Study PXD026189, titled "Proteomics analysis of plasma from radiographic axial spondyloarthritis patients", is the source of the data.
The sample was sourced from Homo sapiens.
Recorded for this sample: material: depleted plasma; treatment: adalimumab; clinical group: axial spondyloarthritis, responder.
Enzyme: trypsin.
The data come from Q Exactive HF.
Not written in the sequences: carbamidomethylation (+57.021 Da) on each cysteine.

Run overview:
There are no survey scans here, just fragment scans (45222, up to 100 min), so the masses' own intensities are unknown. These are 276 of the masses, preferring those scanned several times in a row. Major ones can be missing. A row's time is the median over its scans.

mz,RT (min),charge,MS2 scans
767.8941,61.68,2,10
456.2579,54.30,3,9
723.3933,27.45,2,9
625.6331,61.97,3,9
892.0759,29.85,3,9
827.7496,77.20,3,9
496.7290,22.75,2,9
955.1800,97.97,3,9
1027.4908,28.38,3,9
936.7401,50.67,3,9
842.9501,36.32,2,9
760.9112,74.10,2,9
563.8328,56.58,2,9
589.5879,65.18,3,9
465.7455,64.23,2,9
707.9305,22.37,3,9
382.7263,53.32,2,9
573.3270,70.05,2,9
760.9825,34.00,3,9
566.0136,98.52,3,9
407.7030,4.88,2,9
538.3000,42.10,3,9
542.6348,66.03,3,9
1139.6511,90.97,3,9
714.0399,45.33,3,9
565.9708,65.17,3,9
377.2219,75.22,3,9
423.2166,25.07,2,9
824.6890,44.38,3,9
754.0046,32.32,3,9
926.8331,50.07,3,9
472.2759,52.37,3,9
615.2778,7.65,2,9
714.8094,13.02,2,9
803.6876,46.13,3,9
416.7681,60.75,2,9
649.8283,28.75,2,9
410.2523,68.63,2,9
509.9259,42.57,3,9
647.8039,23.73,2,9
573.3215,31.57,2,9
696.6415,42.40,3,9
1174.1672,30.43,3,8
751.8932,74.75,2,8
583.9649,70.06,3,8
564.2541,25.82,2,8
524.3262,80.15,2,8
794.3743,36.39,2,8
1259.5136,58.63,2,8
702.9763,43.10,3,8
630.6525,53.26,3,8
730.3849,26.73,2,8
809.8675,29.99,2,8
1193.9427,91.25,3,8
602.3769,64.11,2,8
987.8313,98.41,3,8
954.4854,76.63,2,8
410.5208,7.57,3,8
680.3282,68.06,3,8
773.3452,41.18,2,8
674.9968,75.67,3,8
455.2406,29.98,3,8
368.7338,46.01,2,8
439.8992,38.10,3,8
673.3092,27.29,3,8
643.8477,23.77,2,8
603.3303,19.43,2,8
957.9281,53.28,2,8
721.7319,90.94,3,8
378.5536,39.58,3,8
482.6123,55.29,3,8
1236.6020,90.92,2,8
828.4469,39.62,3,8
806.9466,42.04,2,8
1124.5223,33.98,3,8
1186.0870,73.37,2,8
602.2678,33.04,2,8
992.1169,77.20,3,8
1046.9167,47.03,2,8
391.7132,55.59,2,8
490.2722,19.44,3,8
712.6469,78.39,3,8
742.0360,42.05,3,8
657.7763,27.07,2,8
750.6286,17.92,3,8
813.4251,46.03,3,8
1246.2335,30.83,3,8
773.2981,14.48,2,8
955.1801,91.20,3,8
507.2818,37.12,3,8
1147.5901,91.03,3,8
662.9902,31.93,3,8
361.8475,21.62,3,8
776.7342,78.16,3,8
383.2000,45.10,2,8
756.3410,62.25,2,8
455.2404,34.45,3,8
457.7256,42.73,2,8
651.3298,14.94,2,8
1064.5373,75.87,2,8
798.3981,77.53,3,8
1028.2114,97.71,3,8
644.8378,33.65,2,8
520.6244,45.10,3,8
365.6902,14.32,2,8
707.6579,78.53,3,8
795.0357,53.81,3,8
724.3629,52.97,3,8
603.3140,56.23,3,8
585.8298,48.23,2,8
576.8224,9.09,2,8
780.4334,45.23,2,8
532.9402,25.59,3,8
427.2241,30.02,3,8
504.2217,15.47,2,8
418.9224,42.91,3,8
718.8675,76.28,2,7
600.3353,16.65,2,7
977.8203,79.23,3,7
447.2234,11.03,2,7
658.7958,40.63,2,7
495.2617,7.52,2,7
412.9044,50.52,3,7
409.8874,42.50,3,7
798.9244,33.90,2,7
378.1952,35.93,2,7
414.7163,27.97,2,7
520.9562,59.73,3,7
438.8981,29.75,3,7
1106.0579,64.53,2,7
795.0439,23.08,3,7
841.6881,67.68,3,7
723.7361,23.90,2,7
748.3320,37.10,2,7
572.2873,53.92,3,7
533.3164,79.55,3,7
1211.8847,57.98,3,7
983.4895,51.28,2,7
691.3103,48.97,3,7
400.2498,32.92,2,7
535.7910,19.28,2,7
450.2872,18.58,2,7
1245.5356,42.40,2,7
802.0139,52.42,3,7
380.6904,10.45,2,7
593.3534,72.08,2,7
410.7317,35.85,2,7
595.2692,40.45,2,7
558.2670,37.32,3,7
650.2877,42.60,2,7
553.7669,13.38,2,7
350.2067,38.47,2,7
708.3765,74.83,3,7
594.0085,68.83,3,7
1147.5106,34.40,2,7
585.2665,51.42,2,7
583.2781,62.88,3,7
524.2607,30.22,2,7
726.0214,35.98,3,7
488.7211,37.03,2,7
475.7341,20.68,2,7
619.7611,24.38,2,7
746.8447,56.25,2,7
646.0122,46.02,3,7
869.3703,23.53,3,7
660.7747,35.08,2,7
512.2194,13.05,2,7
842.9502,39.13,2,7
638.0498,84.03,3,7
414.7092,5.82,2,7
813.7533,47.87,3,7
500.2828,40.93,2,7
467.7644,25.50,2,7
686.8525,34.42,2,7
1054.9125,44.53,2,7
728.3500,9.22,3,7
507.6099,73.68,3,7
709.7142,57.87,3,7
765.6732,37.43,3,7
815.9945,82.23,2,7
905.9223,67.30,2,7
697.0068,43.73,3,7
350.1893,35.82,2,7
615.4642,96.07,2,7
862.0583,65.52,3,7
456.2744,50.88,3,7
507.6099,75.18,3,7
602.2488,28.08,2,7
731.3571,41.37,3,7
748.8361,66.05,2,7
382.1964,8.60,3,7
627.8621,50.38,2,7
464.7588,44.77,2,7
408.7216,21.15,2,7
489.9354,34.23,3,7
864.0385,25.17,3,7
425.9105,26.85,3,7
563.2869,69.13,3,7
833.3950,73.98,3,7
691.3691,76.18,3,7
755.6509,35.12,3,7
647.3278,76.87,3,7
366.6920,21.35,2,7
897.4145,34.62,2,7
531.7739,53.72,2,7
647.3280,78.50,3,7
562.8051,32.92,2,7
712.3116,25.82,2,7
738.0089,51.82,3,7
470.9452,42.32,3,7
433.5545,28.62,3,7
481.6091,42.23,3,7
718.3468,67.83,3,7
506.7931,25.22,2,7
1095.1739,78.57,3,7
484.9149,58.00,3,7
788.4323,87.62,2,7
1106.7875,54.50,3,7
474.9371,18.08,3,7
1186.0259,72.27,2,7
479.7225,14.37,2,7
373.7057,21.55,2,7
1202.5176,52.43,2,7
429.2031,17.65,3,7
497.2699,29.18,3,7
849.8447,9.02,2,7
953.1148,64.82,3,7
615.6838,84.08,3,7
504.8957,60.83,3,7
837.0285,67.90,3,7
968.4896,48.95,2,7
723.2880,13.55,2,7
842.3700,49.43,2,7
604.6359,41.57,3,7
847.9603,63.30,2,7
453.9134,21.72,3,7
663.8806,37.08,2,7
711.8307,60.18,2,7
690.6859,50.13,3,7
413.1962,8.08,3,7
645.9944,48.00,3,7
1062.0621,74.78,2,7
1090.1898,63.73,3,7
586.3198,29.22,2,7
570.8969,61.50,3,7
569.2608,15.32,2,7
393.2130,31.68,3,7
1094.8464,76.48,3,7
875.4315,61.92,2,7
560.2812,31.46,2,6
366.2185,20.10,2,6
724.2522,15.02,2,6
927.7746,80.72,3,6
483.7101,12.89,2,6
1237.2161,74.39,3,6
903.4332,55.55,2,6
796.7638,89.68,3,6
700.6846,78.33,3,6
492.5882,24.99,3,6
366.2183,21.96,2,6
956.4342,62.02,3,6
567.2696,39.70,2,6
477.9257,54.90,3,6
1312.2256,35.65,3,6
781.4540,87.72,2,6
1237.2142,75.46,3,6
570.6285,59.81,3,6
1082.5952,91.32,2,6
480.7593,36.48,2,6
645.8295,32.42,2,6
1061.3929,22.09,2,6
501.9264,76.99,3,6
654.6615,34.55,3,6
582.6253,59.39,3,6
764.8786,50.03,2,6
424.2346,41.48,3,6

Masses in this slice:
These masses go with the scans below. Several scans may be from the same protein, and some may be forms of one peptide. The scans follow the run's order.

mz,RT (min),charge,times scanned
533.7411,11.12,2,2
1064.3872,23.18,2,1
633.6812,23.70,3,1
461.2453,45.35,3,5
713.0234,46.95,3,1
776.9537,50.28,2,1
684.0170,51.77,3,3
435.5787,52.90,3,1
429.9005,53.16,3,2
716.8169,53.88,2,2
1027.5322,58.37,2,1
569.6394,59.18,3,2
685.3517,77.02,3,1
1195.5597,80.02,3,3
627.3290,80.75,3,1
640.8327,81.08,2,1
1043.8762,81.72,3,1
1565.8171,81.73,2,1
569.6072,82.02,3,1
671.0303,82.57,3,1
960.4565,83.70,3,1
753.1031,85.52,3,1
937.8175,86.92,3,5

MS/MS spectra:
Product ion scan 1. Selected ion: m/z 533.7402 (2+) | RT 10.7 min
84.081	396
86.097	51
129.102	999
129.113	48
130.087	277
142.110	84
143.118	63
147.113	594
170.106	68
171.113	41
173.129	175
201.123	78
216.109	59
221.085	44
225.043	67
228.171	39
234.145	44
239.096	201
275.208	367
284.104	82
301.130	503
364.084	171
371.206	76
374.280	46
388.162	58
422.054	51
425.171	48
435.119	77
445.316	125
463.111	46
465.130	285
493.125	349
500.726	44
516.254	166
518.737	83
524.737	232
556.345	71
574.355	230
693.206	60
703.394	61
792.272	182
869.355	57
Labelled peaks:
* 147.113 = y1 +K
* 574.355 = y5
* 493.125 = b4
* 129.102 = y1-H2O
* 130.087 = y1-NH3
* 556.345 = y5-H2O
* 465.130 = a4
* 524.737 = precursor-H2O++
* 84.081 = imm K-NH3
* 86.097 = imm L/I
Matches:
1. M(ox)DDDDAKLK: long shot, 30%
Protein: Leucine-rich repeat- and IQ domain-containing protein 1 (LRRIQ1, Q96JM4), if the peptide is right

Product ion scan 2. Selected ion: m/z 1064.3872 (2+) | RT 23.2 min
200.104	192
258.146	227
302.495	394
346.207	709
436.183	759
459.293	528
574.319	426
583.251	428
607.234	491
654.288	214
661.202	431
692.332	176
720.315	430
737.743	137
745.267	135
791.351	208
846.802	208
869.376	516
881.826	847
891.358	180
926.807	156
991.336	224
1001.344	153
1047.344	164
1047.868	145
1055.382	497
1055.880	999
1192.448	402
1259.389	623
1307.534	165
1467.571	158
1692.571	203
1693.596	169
Labelled peaks:
* 436.183 = y3 +CEK
* 583.251 = y4 +F
* 654.288 = y5 +A
* 869.376 = y7 +SQ
* 1307.534 = y11
* 1467.571 = y12 +C
* 661.202 = b6
* 1259.389 = b11
* 737.743 = b13++ +SQ
* 1692.571 = b15 +AF
* 846.802 = b15++
* 926.807 = b16++ +C
* 991.336 = b17++ +E
* 258.146 = y2-H2O
* 1055.382 = precursor-H2O++
* 1055.880 = precursor-NH3++
* 200.104 = internal-QA
Matches:
1. YSDASDCHGEDSQAFCEK and a sodium ion in place of a proton (+21.982 Da), position not fixed by the fragments: toss-up, 40%
Protein: Alpha-2-macroglobulin (A2M, P01023), if the peptide is right

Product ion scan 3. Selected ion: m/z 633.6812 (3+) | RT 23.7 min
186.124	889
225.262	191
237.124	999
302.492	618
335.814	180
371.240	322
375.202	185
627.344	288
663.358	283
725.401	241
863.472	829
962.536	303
Labelled peaks:
* 663.358 = y5
* 863.472 = y7 +TV
* 962.536 = y8 +V
* 627.344 = y11++ +PGH
* 725.401 = y13++ +PV
* 237.124 = a2
* 186.124 = internal-GK
Matches:
1. TYGKPVPGHVTVSICRK: very likely, 90%
Protein: Alpha-2-macroglobulin (A2M, P01023)

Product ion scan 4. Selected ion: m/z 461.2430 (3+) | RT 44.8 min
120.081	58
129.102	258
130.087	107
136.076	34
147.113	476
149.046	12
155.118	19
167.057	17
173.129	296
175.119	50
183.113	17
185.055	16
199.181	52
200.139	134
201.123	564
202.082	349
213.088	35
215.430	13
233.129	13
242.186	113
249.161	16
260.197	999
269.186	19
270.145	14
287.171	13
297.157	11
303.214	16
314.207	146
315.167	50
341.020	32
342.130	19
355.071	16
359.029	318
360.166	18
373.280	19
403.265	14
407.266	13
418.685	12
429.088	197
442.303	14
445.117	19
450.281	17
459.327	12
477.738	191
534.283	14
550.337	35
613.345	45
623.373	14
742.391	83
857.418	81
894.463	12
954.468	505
Labelled peaks:
* 175.119 = y1 +R
* 303.214 = y2 +K
* 450.281 = y3 +F
* 613.345 = y4 +Y
* 742.391 = y5 +E
* 857.418 = y6 +D
* 954.468 = y7 +P
* 477.738 = y7++
* 534.283 = y8++ +I
* 201.123 = b2 +IS
* 315.167 = b3 +N
* 183.113 = b2-H2O
* 297.157 = b3-H2O
* 173.129 = a2
* 287.171 = a3
* 342.130 = internal-PDE
* 120.081 = imm F
* 136.076 = imm Y
Matches:
1. ISNIPDEYFKR: near certain, 99%
Protein: Lumican (LUM, P51884)

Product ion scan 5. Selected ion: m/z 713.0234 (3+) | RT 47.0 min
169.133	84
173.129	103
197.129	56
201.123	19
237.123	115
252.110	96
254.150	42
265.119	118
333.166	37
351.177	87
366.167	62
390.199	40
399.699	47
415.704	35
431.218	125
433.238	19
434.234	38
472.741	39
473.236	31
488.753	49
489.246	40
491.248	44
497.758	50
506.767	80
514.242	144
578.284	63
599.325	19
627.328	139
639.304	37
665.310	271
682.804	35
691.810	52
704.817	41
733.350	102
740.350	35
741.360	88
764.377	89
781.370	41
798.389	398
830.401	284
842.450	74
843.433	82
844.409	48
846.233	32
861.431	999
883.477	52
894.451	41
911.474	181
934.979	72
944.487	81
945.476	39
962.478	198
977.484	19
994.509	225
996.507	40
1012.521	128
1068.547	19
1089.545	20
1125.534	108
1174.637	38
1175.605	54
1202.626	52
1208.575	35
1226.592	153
Labelled peaks:
* 390.199 = y3 +NEK
* 491.248 = y4 +T
* 578.284 = y5 +S
* 665.310 = y6 +S
* 764.377 = y7 +V
* 861.431 = y8 +P
* 431.218 = y8++
* 962.478 = y9 +T
* 1125.534 = y10 +Y
* 1226.592 = y11 +T
* 252.110 = b2 +HN
* 351.177 = b3 +V
* 514.242 = b4 +Y
* 627.328 = b5 +I
* 741.360 = b6 +N
* 798.389 = b7 +G
* 399.699 = b7++
* 911.474 = b8 +I
* 1012.521 = b9 +T
* 506.767 = b9++
* 473.236 = y4-H2O
* 237.123 = y4-H2O++
* 843.433 = y8-H2O
* 844.409 = y8-NH3
* 472.741 = y9-H2O++
* 1208.575 = y11-H2O
* 934.979 = y17-NH3++
* 333.166 = b3-H2O
* 781.370 = b7-NH3
* 894.451 = b8-NH3
* 994.509 = b9-H2O
* 497.758 = b9-H2O++
* 883.477 = a8
* 169.133 = internal-PV-CO
* 197.129 = internal-PV
* 265.119 = internal-TY
* 366.167 = internal-TYT
Matches:
1. HNVYINGITYTPVSSTNEK: near certain, 99%
Protein: Alpha-2-macroglobulin (A2M, P01023)

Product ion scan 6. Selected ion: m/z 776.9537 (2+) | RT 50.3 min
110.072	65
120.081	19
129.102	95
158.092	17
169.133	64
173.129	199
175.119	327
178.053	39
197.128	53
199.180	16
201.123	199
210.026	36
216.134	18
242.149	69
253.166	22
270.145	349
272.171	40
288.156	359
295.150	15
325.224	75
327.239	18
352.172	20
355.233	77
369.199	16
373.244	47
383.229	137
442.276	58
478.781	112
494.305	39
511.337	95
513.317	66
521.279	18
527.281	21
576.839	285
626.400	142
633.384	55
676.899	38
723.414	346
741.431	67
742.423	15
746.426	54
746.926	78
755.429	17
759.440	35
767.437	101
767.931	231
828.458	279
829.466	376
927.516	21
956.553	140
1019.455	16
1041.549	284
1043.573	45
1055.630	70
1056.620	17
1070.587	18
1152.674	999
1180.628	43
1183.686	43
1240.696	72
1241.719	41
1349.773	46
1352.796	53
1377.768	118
Labelled peaks:
* 175.119 = y1 +R
* 442.276 = y4 +PVA
* 513.317 = y5 +A
* 626.400 = y6 +I
* 741.431 = y7 +D
* 828.458 = y8 +S
* 956.553 = y9 +K
* 478.781 = y9++
* 1055.630 = y10 +V
* 1152.674 = y11 +P
* 576.839 = y11++
* 633.384 = y12++ +I
* 1352.796 = y13 +S
* 676.899 = y13++
* 201.123 = b2 +SI
* 288.156 = b3 +S
* 927.516 = b9
* 158.092 = y1-NH3
* 723.414 = y7-H2O
* 270.145 = b3-H2O
* 383.229 = b4-H2O
* 173.129 = a2
* 169.133 = internal-PV-CO
* 197.128 = internal-PV
* 216.134 = internal-KS
* 325.224 = internal-PVK
* 527.281 = internal-PVKSD
Matches:
1. SISIPVKSDIAPVAR: near certain, 99%
Protein: Alpha-2-macroglobulin (A2M, P01023)

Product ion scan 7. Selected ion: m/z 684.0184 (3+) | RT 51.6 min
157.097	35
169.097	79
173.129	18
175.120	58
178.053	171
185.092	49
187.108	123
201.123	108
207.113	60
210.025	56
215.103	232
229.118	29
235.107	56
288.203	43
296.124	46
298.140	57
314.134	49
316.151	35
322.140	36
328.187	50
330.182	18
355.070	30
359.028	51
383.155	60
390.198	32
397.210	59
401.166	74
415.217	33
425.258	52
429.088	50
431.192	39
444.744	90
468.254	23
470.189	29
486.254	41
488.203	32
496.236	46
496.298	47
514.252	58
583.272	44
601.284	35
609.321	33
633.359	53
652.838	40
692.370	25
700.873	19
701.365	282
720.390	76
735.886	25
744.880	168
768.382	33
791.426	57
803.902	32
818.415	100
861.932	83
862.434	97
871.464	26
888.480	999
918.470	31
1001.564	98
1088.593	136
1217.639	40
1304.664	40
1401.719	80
Labelled peaks:
* 175.120 = y1 +R
* 288.203 = y2 +L
* 425.258 = y3 +H
* 496.298 = y4 +A
* 633.359 = y5 +H
* 720.390 = y6 +S
* 791.426 = y7 +A
* 888.480 = y8 +P
* 444.744 = y8++
* 1001.564 = y9 +L
* 1088.593 = y10 +S
* 1217.639 = y11 +Q(deam)
* 609.321 = y11++
* 1304.664 = y12 +S
* 652.838 = y12++
* 1401.719 = y13 +P
* 701.365 = y13++
* 744.880 = y14++ +S
* 818.415 = y15++ +F
* 861.932 = y16++ +S
* 918.470 = y17++ +L
* 215.103 = b2 +VD
* 328.187 = b3 +L
* 415.217 = b4 +S
* 397.210 = b4-H2O
* 187.108 = a2
* 157.097 = internal-SP-CO
* 169.097 = internal-PA
* 173.129 = internal-LS-CO
* 185.092 = internal-SP
* 201.123 = internal-LS
* 207.113 = internal-SF-CO
* 229.118 = internal-DL
* 235.107 = internal-SF
* 296.124 = internal-PSQ(deam)-H2O
* 298.140 = internal-DLS-H2O
* 314.134 = internal-PSQ(deam)
* 316.151 = internal-DLS
* 322.140 = internal-SFS
* 401.166 = internal-SPSQ(deam)
* 514.252 = internal-PSQ(deam)SL
* 601.284 = internal-PASHAH
* 862.434 = y16++ M+1
Matches:
1. VDLSFSPSQ(deam)SLPASHAHLR: near certain, 99%
Protein: Alpha-2-macroglobulin (A2M, P01023)

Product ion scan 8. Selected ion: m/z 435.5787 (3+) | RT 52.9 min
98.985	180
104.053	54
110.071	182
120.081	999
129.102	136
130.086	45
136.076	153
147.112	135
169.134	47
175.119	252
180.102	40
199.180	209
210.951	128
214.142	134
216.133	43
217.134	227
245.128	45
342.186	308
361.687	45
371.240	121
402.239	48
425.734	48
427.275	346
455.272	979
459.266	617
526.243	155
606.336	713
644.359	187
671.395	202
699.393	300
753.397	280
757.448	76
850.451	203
Labelled peaks:
* 175.119 = y1 +R
* 402.239 = y3 +QV
* 459.266 = y4 +G
* 606.336 = y5 +F
* 753.397 = y6 +F
* 850.451 = y7 +P
* 425.734 = y7++
* 342.186 = b3 +RQG
* 455.272 = b4 +I
* 699.393 = b6 +PF
* 427.275 = a4
* 671.395 = a6
* 217.134 = internal-PF-CO
* 245.128 = internal-PF
* 120.081 = imm F
Matches:
1. RQGIPFFGQVR: near certain, 99%
Protein: Alpha-2-macroglobulin (A2M, P01023)

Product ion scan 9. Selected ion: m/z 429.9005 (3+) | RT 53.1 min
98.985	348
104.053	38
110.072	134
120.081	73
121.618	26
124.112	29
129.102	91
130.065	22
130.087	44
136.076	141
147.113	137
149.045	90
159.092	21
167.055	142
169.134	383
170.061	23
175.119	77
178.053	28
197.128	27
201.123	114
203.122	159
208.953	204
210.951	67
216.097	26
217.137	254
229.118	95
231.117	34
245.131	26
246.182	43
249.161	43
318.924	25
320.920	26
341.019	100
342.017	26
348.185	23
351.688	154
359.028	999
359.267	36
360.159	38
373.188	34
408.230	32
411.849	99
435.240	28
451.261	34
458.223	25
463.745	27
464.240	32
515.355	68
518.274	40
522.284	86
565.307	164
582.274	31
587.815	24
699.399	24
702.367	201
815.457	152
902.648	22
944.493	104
Labelled peaks:
* 175.119 = y1 +R
* 451.261 = y3 +LY
* 565.307 = y4 +N
* 702.367 = y5 +H
* 351.688 = y5++
* 815.457 = y6 +L
* 408.230 = y6++
* 944.493 = y7 +E
* 522.284 = y8++ +V
* 587.815 = y9++ +M
* 245.131 = b2 +LM
* 463.745 = y7-H2O++
* 464.240 = y7-NH3++
* 217.137 = a2
* 360.159 = internal-MVE
* 104.053 = imm M
* 110.072 = imm H
* 136.076 = imm Y
Matches:
1. LMVELHNLYR: near certain, 99%
Protein: Peptidase inhibitor 16 (PI16, Q6UXB8)

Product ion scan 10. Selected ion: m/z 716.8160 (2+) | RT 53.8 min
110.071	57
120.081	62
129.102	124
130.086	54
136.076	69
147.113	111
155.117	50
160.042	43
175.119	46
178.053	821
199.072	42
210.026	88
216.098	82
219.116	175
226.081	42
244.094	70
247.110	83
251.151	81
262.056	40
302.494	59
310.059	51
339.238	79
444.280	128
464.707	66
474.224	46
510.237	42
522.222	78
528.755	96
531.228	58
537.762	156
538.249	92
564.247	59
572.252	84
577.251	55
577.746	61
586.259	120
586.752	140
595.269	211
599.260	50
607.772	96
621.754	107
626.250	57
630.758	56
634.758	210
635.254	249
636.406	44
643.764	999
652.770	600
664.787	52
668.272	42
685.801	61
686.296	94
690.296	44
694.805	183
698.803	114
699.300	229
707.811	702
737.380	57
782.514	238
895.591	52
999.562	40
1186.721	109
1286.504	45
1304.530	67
Labelled peaks: none
Matches: unknown

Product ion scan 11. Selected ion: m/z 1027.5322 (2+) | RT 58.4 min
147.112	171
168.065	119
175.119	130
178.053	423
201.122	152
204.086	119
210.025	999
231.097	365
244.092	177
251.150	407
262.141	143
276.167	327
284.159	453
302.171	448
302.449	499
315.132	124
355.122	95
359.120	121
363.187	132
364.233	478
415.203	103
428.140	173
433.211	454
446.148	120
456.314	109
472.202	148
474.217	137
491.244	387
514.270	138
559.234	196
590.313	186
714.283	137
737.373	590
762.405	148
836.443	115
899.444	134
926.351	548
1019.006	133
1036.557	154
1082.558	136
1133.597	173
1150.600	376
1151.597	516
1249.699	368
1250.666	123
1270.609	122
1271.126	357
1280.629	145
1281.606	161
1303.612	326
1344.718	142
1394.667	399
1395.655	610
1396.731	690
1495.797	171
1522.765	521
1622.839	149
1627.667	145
Labelled peaks:
* 147.112 = y1 +K
* 262.141 = y2 +D
* 363.187 = y3 +T
* 491.244 = y4 +Q
* 590.313 = y5 +V
* 737.373 = y6 +F
* 836.443 = y7 +V
* 1036.557 = y9 +SL
* 1151.597 = y10 +D
* 1280.629 = y11 +E
* 1394.667 = y12 +N
* 1522.765 = y13 +K
* 302.171 = b3 +TTV
* 433.211 = b4 +M
* 474.217 = y4-NH3
* 1133.597 = y10-H2O
* 284.159 = b3-H2O
* 415.203 = b4-H2O
* 514.270 = b5-H2O
* 1019.006 = precursor-NH3++
* 359.120 = internal-NED
* 446.148 = internal-NEDS
Matches:
1. TTVMVKNEDSLVFVQTDK: near certain, 99%
Protein: Alpha-2-macroglobulin (A2M, P01023)

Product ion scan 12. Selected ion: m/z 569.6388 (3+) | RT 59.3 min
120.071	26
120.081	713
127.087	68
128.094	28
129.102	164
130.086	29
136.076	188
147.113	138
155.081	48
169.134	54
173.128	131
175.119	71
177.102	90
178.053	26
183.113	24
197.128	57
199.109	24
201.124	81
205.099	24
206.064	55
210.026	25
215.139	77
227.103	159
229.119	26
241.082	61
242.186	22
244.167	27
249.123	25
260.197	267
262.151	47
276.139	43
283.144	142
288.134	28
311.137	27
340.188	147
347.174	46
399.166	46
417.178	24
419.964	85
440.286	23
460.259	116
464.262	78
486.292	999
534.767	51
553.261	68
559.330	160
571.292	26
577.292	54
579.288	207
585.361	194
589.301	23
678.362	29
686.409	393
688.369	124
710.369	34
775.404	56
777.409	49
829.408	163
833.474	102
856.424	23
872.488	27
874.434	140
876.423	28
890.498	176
Labelled peaks:
* 175.119 = y1 +R
* 833.474 = y7
* 890.498 = y8 +G
* 688.369 = b7
* 874.434 = b9 +EG
* 288.134 = b3-H2O
* 856.424 = b9-H2O
* 120.081 = imm F
Matches:
1. SFAPALTEGRGKGLM(ox)R: very likely, 85%
Protein: Dynein heavy chain domain-containing protein 1 (DNHD1, Q96M86)

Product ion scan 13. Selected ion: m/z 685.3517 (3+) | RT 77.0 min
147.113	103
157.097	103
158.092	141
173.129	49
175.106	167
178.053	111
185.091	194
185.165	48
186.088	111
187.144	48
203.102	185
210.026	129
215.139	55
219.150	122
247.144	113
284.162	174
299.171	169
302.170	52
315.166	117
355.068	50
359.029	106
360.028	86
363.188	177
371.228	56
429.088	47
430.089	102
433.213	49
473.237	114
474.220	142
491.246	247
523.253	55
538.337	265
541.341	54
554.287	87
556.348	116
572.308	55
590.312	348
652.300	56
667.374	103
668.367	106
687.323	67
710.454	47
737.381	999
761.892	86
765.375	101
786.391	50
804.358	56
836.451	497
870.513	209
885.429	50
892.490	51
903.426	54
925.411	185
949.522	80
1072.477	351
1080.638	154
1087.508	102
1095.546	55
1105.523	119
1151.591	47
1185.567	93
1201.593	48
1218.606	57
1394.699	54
The same neutral mass as scan 11, at another charge, but 19 min later. Shared peaks include that scan's b4, y1, y3, y4, y5, y6, y7 and y10.
Labelled peaks:
* 147.113 = y1 +K
* 363.188 = y3 +TD
* 491.246 = y4 +Q
* 590.312 = y5 +V
* 737.381 = y6 +F
* 836.451 = y7 +V
* 949.522 = y8 +L
* 1151.591 = y10 +DS
* 1394.699 = y12 +NE
* 761.892 = y13++ +K
* 203.102 = b2 +TT
* 302.170 = b3 +V
* 433.213 = b4 +M
* 1105.523 = b10
* 1218.606 = b11 +L
* 473.237 = y4-H2O
* 474.220 = y4-NH3
* 572.308 = y5-H2O
* 185.091 = b2-H2O
* 284.162 = b3-H2O
* 1087.508 = b10-H2O
* 1201.593 = b11-NH3
* 175.106 = a2
* 219.150 = internal-VF-CO
* 247.144 = internal-VF
Matches:
1. TTVMVKNEDSLVFVQTDK: near certain, 99%
Protein: Alpha-2-macroglobulin (A2M, P01023)

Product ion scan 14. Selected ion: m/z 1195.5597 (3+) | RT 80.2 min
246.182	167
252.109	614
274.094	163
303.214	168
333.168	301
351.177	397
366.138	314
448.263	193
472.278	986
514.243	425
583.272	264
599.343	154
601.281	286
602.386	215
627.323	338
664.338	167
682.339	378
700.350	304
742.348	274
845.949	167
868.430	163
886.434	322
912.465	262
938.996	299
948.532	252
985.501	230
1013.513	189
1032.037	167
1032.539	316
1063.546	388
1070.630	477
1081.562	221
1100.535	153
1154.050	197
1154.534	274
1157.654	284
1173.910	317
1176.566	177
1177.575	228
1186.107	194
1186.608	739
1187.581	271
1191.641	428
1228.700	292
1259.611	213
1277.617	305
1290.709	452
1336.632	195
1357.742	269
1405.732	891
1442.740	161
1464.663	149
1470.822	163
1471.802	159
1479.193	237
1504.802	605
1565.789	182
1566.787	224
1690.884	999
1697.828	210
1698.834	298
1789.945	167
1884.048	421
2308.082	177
Relative to scan 5, the neutral mass is about 1447.61 Da heavier. Recurring here: scan 5's b2, b3, b4 and b5.
Labelled peaks:
* 448.263 = y4
* 1464.663 = y12
* 2308.082 = y20
* 1154.534 = y20++
* 252.109 = b2 +HN
* 351.177 = b3 +V
* 514.243 = b4 +Y
* 627.323 = b5 +I
* 742.348 = b6 +N(deam)
* 912.465 = b8 +GI
* 1013.513 = b9 +T
* 1176.566 = b10 +Y
* 1277.617 = b11 +T
* 333.168 = b3-H2O
* 1259.611 = b11-H2O
* 1177.575 = b10 M+1
Matches:
1. HNVYIN(deam)GITYTPVSSTN(deam)EKDM(ox)YSFLEDMGLK: likely, 80%
Protein: Alpha-2-macroglobulin (A2M, P01023), if the peptide is right

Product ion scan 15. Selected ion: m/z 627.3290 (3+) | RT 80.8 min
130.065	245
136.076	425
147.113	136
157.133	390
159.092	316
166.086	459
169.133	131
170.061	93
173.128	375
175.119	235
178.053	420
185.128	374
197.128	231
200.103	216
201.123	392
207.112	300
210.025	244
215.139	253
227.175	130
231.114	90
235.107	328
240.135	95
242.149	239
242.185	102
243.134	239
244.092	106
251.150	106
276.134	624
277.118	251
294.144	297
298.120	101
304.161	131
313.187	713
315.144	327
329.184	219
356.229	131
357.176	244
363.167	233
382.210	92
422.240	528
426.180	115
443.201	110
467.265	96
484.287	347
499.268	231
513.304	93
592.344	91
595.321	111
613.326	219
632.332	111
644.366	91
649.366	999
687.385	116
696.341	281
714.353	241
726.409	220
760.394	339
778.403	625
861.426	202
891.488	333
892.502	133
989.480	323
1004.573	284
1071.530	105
Labelled peaks:
* 166.086 = y1 +F
* 294.144 = y2 +Q
* 422.240 = y3 +K
* 592.344 = y5 +GL
* 649.366 = y6 +G
* 778.403 = y7 +E
* 891.488 = y8 +L
* 185.128 = b2 +IA
* 313.187 = b3 +Q
* 499.268 = b4 +W
* 714.353 = b6 +QS
* 861.426 = b7 +F
* 989.480 = b8 +Q
* 276.134 = y2-H2O
* 277.118 = y2-NH3
* 760.394 = y7-H2O
* 696.341 = b6-H2O
* 157.133 = a2
* 200.103 = internal-AQ
* 207.112 = internal-SF-CO
* 215.139 = internal-LE-CO
* 235.107 = internal-SF
* 242.149 = internal-QL
* 242.185 = internal-LK
* 243.134 = internal-LE
* 244.092 = internal-EGG
* 315.144 = internal-QW
* 356.229 = internal-GGLK
* 357.176 = internal-LEGG
* 363.167 = internal-QSF
* 443.201 = internal-QWQ
* 159.092 = imm W
Matches:
1. IAQWQSFQLEGGLKQF: near certain, 99%
Protein: Alpha-2-macroglobulin (A2M, P01023)

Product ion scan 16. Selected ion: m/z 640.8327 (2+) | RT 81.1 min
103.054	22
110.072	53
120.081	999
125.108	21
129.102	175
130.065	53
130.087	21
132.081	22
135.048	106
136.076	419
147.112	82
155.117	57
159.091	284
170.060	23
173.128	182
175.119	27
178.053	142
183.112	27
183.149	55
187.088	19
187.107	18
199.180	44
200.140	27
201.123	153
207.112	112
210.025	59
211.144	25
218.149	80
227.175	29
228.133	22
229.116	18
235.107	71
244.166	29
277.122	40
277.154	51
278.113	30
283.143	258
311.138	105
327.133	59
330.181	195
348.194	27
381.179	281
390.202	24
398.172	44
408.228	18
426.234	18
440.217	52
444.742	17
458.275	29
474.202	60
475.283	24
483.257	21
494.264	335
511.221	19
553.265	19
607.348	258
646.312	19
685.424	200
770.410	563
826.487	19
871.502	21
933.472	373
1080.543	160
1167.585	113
Labelled peaks:
* 147.112 = y1 +K
* 218.149 = y2 +A
* 381.179 = y3 +M(diox)
* 494.264 = y4 +I
* 607.348 = y5 +L
* 770.410 = y6 +Y
* 933.472 = y7 +Y
* 1080.543 = y8 +F
* 1167.585 = y9 +S
* 201.123 = b2 +LS
* 348.194 = b3 +F
* 129.102 = y1-H2O
* 130.087 = y1-NH3
* 200.140 = y2-H2O
* 183.112 = b2-H2O
* 330.181 = b3-H2O
* 173.128 = a2
* 199.180 = internal-LI-CO
* 207.112 = internal-SF-CO
* 227.175 = internal-LI
* 235.107 = internal-SF
* 277.122 = internal-IM(diox)
* 277.154 = internal-YL
* 283.143 = internal-FY-CO
* 311.138 = internal-FY
* 327.133 = internal-YY
* 398.172 = internal-SFY
* 440.217 = internal-YYL
* 474.202 = internal-FYY
* 553.265 = internal-YLIM(diox)
* 120.081 = imm F
* 136.076 = imm Y
Matches:
1. LSFYYLIM(diox)AK: very likely, 90%
Protein: Alpha-2-macroglobulin (A2M, P01023)

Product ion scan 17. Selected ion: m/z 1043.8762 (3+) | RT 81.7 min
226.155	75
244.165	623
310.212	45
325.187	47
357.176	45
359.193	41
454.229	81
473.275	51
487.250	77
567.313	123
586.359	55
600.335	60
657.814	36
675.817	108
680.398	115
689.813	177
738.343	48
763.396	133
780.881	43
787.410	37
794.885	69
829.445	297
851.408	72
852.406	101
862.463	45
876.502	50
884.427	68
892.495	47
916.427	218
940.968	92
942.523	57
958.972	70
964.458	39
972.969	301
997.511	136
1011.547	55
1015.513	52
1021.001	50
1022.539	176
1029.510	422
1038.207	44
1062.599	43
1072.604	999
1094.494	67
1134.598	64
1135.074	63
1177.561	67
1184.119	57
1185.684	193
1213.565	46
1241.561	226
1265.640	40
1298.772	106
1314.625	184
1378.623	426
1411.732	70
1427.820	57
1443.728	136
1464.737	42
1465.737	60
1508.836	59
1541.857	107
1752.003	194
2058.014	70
Labelled peaks:
* 244.165 = y2 +PK
* 359.193 = y3 +D
* 487.250 = y4 +Q
* 600.335 = y5 +I
* 763.396 = y6 +Y
* 862.463 = y7 +V
* 1072.604 = y9 +PL
* 1185.684 = y10 +I
* 1298.772 = y11 +L
* 1427.820 = y12 +E
* 1541.857 = y13 +N
* 1752.003 = y15 +PL
* 876.502 = y15++
* 851.408 = b7
* 1094.494 = b9 +EN
* 1241.561 = b10 +F
* 1378.623 = b11 +H
* 689.813 = b11++
* 738.343 = b12++ +P
* 794.885 = b13++ +L
* 916.427 = b15++ +NE
* 972.969 = b16++ +L
* 2058.014 = b17 +I
* 1029.510 = b17++
* 1184.119 = b20++ +PLV
* 1265.640 = b21++ +Y
* 1443.728 = b24++ +IQD
* 226.155 = y2-H2O
* 787.410 = b7-CH4SO
* 1177.561 = b10-CH4SO
* 1314.625 = b11-CH4SO
* 964.458 = b16-NH3++
* 1021.001 = b17-NH3++
* 1213.565 = a10
* 1022.539 = precursor-CH4SO+++
* 1038.207 = precursor-NH3+++
* 310.212 = internal-PLV
* 325.187 = internal-PLN
* 357.176 = internal-LNE
* 454.229 = internal-PLNE
* 473.275 = internal-PLVY
* 567.313 = internal-PLNEL
* 586.359 = internal-PLVYI
* 680.398 = internal-PLNELI
Matches:
1. FRVVSM(ox)DENFHPLNELIPLVYIQDPK: near certain, 99%
Protein: Alpha-2-macroglobulin (A2M, P01023)

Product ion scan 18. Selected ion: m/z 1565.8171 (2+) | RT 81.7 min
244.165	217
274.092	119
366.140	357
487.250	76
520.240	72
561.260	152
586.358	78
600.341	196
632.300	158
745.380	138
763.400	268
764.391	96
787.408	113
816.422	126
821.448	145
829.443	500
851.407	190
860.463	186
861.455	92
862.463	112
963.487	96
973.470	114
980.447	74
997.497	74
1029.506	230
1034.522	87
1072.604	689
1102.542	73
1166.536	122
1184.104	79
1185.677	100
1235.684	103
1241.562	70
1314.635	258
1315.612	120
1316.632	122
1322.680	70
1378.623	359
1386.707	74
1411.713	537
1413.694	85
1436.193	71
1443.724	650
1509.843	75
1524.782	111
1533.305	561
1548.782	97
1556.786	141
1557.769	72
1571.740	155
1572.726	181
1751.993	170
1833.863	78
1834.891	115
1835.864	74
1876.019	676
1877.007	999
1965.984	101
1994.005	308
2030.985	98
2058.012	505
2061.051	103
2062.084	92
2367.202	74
Labelled peaks:
* 244.165 = y2 +PK
* 487.250 = y4 +QD
* 600.341 = y5 +I
* 763.400 = y6 +Y
* 862.463 = y7 +V
* 1072.604 = y9 +PL
* 1185.677 = y10 +I
* 1751.993 = y15
* 851.407 = b7
* 980.447 = b8 +E
* 1241.562 = b10 +NF
* 1378.623 = b11 +H
* 2058.012 = b17
* 1029.506 = b17++
* 2367.202 = b20 +PLV
* 1184.104 = b20++
* 1443.724 = b24++
* 745.380 = y6-H2O
* 787.408 = b7-CH4SO
* 1571.740 = b13-NH3
* 1994.005 = b17-CH4SO
* 1533.305 = precursor-CH4SO++
* 1556.786 = precursor-NH3++
* 520.240 = internal-YIQD
* 586.358 = internal-PLVYI
Matches:
1. FRVVSM(ox)DENFHPLNELIPLVYIQDPK via the M+1 peak: very likely, 90%
Protein: Alpha-2-macroglobulin (A2M, P01023)

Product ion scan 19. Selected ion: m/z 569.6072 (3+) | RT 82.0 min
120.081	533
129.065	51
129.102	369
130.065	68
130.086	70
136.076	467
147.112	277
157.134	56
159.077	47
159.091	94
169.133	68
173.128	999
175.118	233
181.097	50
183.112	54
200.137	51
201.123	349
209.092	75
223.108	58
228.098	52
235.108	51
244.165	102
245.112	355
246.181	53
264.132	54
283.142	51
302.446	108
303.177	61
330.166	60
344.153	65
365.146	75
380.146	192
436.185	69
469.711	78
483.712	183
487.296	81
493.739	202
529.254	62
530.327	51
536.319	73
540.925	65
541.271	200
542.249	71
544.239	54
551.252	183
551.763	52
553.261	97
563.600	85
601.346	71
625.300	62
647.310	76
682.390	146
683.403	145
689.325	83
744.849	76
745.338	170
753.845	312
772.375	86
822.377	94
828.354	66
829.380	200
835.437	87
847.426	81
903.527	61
Labelled peaks:
* 175.118 = y1 +R
* 487.296 = y4 +QIA
* 835.437 = y7 +SFN
* 551.252 = y9++ +D(ca)L
* 689.325 = y11++ +YL
* 753.845 = y12++ +E
* 201.123 = b2 +SL
* 330.166 = b3 +E
* 542.249 = y9-H2O++
* 745.338 = y12-NH3++
* 183.112 = b2-H2O
* 173.128 = a2
* 563.600 = precursor-H2O+++
* 235.108 = internal-SF
* 380.146 = internal-LD(ca)L
* 120.081 = imm F
* 136.076 = imm Y
Matches:
1. SLEYLDLSFNQIAR and a calcium ion in place of two protons (+37.947 Da), position not fixed by the fragments: very likely, 90%
Protein: Lumican (LUM, P51884)

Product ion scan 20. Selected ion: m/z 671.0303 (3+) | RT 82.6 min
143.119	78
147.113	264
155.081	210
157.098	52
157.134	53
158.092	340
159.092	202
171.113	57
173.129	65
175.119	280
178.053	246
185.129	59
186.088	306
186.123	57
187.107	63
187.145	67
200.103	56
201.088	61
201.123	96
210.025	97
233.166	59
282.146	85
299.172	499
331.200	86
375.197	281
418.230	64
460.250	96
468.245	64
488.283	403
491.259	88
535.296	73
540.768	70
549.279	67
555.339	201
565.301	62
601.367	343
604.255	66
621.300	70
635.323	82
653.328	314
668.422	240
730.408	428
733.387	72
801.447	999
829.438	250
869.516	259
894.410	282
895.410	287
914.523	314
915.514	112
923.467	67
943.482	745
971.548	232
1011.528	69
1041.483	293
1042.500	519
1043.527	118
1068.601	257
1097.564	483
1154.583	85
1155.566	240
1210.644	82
Labelled peaks:
* 175.119 = y1 +R
* 375.197 = y3 +AE
* 488.283 = y4 +I
* 601.367 = y5 +I
* 730.408 = y6 +E
* 801.447 = y7 +A
* 914.523 = y8 +L
* 971.548 = y9 +G
* 1068.601 = y10 +P
* 555.339 = b4
* 668.422 = b5 +L
* 943.482 = b7 +CN(deam)
* 1097.564 = b9 +PG
* 549.279 = b9++
* 1210.644 = b10 +L
* 158.092 = y1-NH3
* 540.768 = b9-NH3++
* 143.119 = internal-GL-CO
* 155.081 = internal-PG
* 157.134 = internal-LA-CO
* 171.113 = internal-GL
* 185.129 = internal-LA
* 201.088 = internal-AE
* 468.245 = internal-PGLAE
* 159.092 = imm W
Matches:
1. RWLVLCN(deam)PGLAEIIAER: near certain, 98%
Protein: Glycogen phosphorylase, muscle form (PYGM, P00489, Oryctolagus cuniculus), a common contaminant

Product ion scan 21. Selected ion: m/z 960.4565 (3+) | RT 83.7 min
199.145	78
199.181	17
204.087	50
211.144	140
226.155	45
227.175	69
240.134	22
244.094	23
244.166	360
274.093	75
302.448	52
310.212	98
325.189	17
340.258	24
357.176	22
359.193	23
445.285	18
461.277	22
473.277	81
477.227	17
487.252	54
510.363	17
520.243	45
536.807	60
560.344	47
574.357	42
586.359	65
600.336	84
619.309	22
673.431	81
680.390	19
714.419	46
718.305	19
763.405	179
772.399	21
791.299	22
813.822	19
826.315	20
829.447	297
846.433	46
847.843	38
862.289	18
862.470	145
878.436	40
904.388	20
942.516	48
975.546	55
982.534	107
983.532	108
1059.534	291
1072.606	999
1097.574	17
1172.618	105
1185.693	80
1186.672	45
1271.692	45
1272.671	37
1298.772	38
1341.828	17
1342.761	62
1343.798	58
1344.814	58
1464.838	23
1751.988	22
Compared with scan 17, the neutral mass is about 250.26 Da lighter. Shared peaks include that scan's y4, y5, y6, y7, y9, y10, y11 and y15. Moved by the same mass, divided by the ion's charge: that scan's b15++ to 791.299 (b13++ here), b16++ to 847.843 (b14++ here), b17++ to 904.388 (b15++ here).
Labelled peaks:
* 244.166 = y2 +PK
* 359.193 = y3 +D
* 487.252 = y4 +Q
* 600.336 = y5 +I
* 763.405 = y6 +Y
* 862.470 = y7 +V
* 975.546 = y8 +L
* 1072.606 = y9 +P
* 536.807 = y9++
* 1185.693 = y10 +I
* 1298.772 = y11 +L
* 714.419 = y12++ +E
* 1751.988 = y15 +PLN
* 199.145 = b2 +VV
* 791.299 = b13++
* 847.843 = b14++ +L
* 904.388 = b15++ +I
* 226.155 = y2-H2O
* 199.181 = internal-LI-CO
* 211.144 = internal-PL
* 227.175 = internal-LI
* 244.094 = internal-EN
* 310.212 = internal-PLV
* 325.189 = internal-PLN
* 357.176 = internal-LNE
* 473.277 = internal-PLVY
* 520.243 = internal-YIQD
* 586.359 = internal-PLVYI
Matches:
1. VVSM(ox)DENFHPLNELIPLVYIQDPK plus an iron(III) ion in place of three protons (+52.911 Da), site not determined: very likely, 90%
Protein: Alpha-2-macroglobulin (A2M, P01023)

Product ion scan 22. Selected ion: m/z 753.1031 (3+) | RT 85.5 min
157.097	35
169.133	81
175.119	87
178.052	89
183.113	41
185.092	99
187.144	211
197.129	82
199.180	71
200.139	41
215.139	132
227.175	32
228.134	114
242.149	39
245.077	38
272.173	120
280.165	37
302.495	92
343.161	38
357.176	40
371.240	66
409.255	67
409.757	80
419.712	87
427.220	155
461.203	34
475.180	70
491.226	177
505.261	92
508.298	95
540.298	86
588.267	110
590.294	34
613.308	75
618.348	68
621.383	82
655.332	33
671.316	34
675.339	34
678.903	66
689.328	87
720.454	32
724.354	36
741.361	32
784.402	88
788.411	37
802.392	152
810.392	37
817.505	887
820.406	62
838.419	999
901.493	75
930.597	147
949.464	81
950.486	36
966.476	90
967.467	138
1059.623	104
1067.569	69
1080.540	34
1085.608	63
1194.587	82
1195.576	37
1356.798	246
Labelled peaks: none
Matches: not identified

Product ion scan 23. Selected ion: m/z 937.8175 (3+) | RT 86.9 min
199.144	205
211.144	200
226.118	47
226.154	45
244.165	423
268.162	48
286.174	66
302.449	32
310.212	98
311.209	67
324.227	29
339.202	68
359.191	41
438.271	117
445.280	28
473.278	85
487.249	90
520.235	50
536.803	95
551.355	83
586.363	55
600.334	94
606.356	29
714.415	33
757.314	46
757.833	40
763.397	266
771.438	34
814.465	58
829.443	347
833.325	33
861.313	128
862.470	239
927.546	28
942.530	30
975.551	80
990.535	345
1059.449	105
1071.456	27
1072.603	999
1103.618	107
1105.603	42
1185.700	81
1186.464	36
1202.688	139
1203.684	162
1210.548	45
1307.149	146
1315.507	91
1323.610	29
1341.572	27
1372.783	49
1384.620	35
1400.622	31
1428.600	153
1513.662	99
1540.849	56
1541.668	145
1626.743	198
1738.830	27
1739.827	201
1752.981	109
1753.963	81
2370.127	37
Compared with scan 21, this peptide measures about 67.92 Da lighter. Recurring here: scan 21's y4, y5, y6, y7, y8, y9, y9++ and y12++.
Labelled peaks:
* 244.165 = y2 +PK
* 359.191 = y3 +D
* 487.249 = y4 +Q
* 600.334 = y5 +I
* 763.397 = y6 +Y
* 862.470 = y7 +V
* 975.551 = y8 +L
* 1072.603 = y9 +P
* 536.803 = y9++
* 714.415 = y12++ +ELI
* 1752.981 = y15 +PLN(deam)
* 1307.149 = y22++
* 199.144 = b2 +VV
* 286.174 = b3 +S
* 1059.449 = b9
* 1384.620 = b12 +PLN(deam)
* 1513.662 = b13 +E
* 1626.743 = b14 +L
* 1739.827 = b15 +I
* 226.154 = y2-H2O
* 268.162 = b3-H2O
* 757.314 = b7-H2O
* 211.144 = internal-PL
* 310.212 = internal-PLV
* 324.227 = internal-LIP
* 473.278 = internal-PLVY
* 586.363 = internal-PLVYI
Matches:
1. VVSMDENFHPLN(deam)ELIPLVYIQDPK: very likely, 95%
Protein: Alpha-2-macroglobulin (A2M, P01023)

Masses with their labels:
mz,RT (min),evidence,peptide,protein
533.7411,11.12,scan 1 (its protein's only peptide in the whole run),M(ox)DDDDAKLK (only a guess),"LRRIQ1, if the peptide is right (rests on one peptide)"
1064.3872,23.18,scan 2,YSDASDCHGEDSQAFCEK + a sodium ion in place of a proton (+21.982 Da) (site open) (only a guess),"A2M, if the peptide is right"
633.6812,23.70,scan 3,TYGKPVPGHVTVSICRK,A2M
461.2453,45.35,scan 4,ISNIPDEYFKR,LUM
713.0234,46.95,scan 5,HNVYINGITYTPVSSTNEK,A2M
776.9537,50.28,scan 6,SISIPVKSDIAPVAR,A2M
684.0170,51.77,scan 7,VDLSFSPSQ(deam)SLPASHAHLR,A2M
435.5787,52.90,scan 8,RQGIPFFGQVR,A2M
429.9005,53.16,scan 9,LMVELHNLYR,PI16
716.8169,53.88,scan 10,unknown,-
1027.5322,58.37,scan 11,TTVMVKNEDSLVFVQTDK,A2M
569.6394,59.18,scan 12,SFAPALTEGRGKGLM(ox)R,DNHD1
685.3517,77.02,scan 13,TTVMVKNEDSLVFVQTDK,A2M
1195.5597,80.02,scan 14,HNVYIN(deam)GITYTPVSSTN(deam)EKDM(ox)YSFLEDMGLK (uncertain),"A2M, if the peptide is right"
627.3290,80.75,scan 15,IAQWQSFQLEGGLKQF,A2M
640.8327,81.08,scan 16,LSFYYLIM(diox)AK,A2M
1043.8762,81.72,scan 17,FRVVSM(ox)DENFHPLNELIPLVYIQDPK,A2M
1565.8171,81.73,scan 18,FRVVSM(ox)DENFHPLNELIPLVYIQDPK via the M+1 peak,A2M
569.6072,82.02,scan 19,"SLEYLDLSFNQIAR plus a calcium ion in place of two protons (+37.947 Da), site not determined",LUM
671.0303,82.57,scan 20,RWLVLCN(deam)PGLAEIIAER,"PYGM of Oryctolagus cuniculus, a contaminant"
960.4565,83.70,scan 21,"VVSM(ox)DENFHPLNELIPLVYIQDPK and an iron(III) ion in place of three protons (+52.911 Da), position not fixed by the fragments",A2M
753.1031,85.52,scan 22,unknown,-
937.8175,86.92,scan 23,VVSMDENFHPLN(deam)ELIPLVYIQDPK,A2M

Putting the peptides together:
- Scans 3, 5, 6, 7, 8, 11, 13, 15, 16, 17, 18, 21 and 23: 10 peptides of Alpha-2-macroglobulin (A2M, P01023). These scans cover residues 118-135, 146-171, 175-190, 255-271, 360-370, 493-502, 525-539, 568-586 and 646-664 of its 1474 residues. Scans 2 and 14 may belong here too.
- Scans 4 and 19: 2 peptides of Lumican (LUM, P51884). These scans cover residues 185-198 and 217-227 of its 338 residues.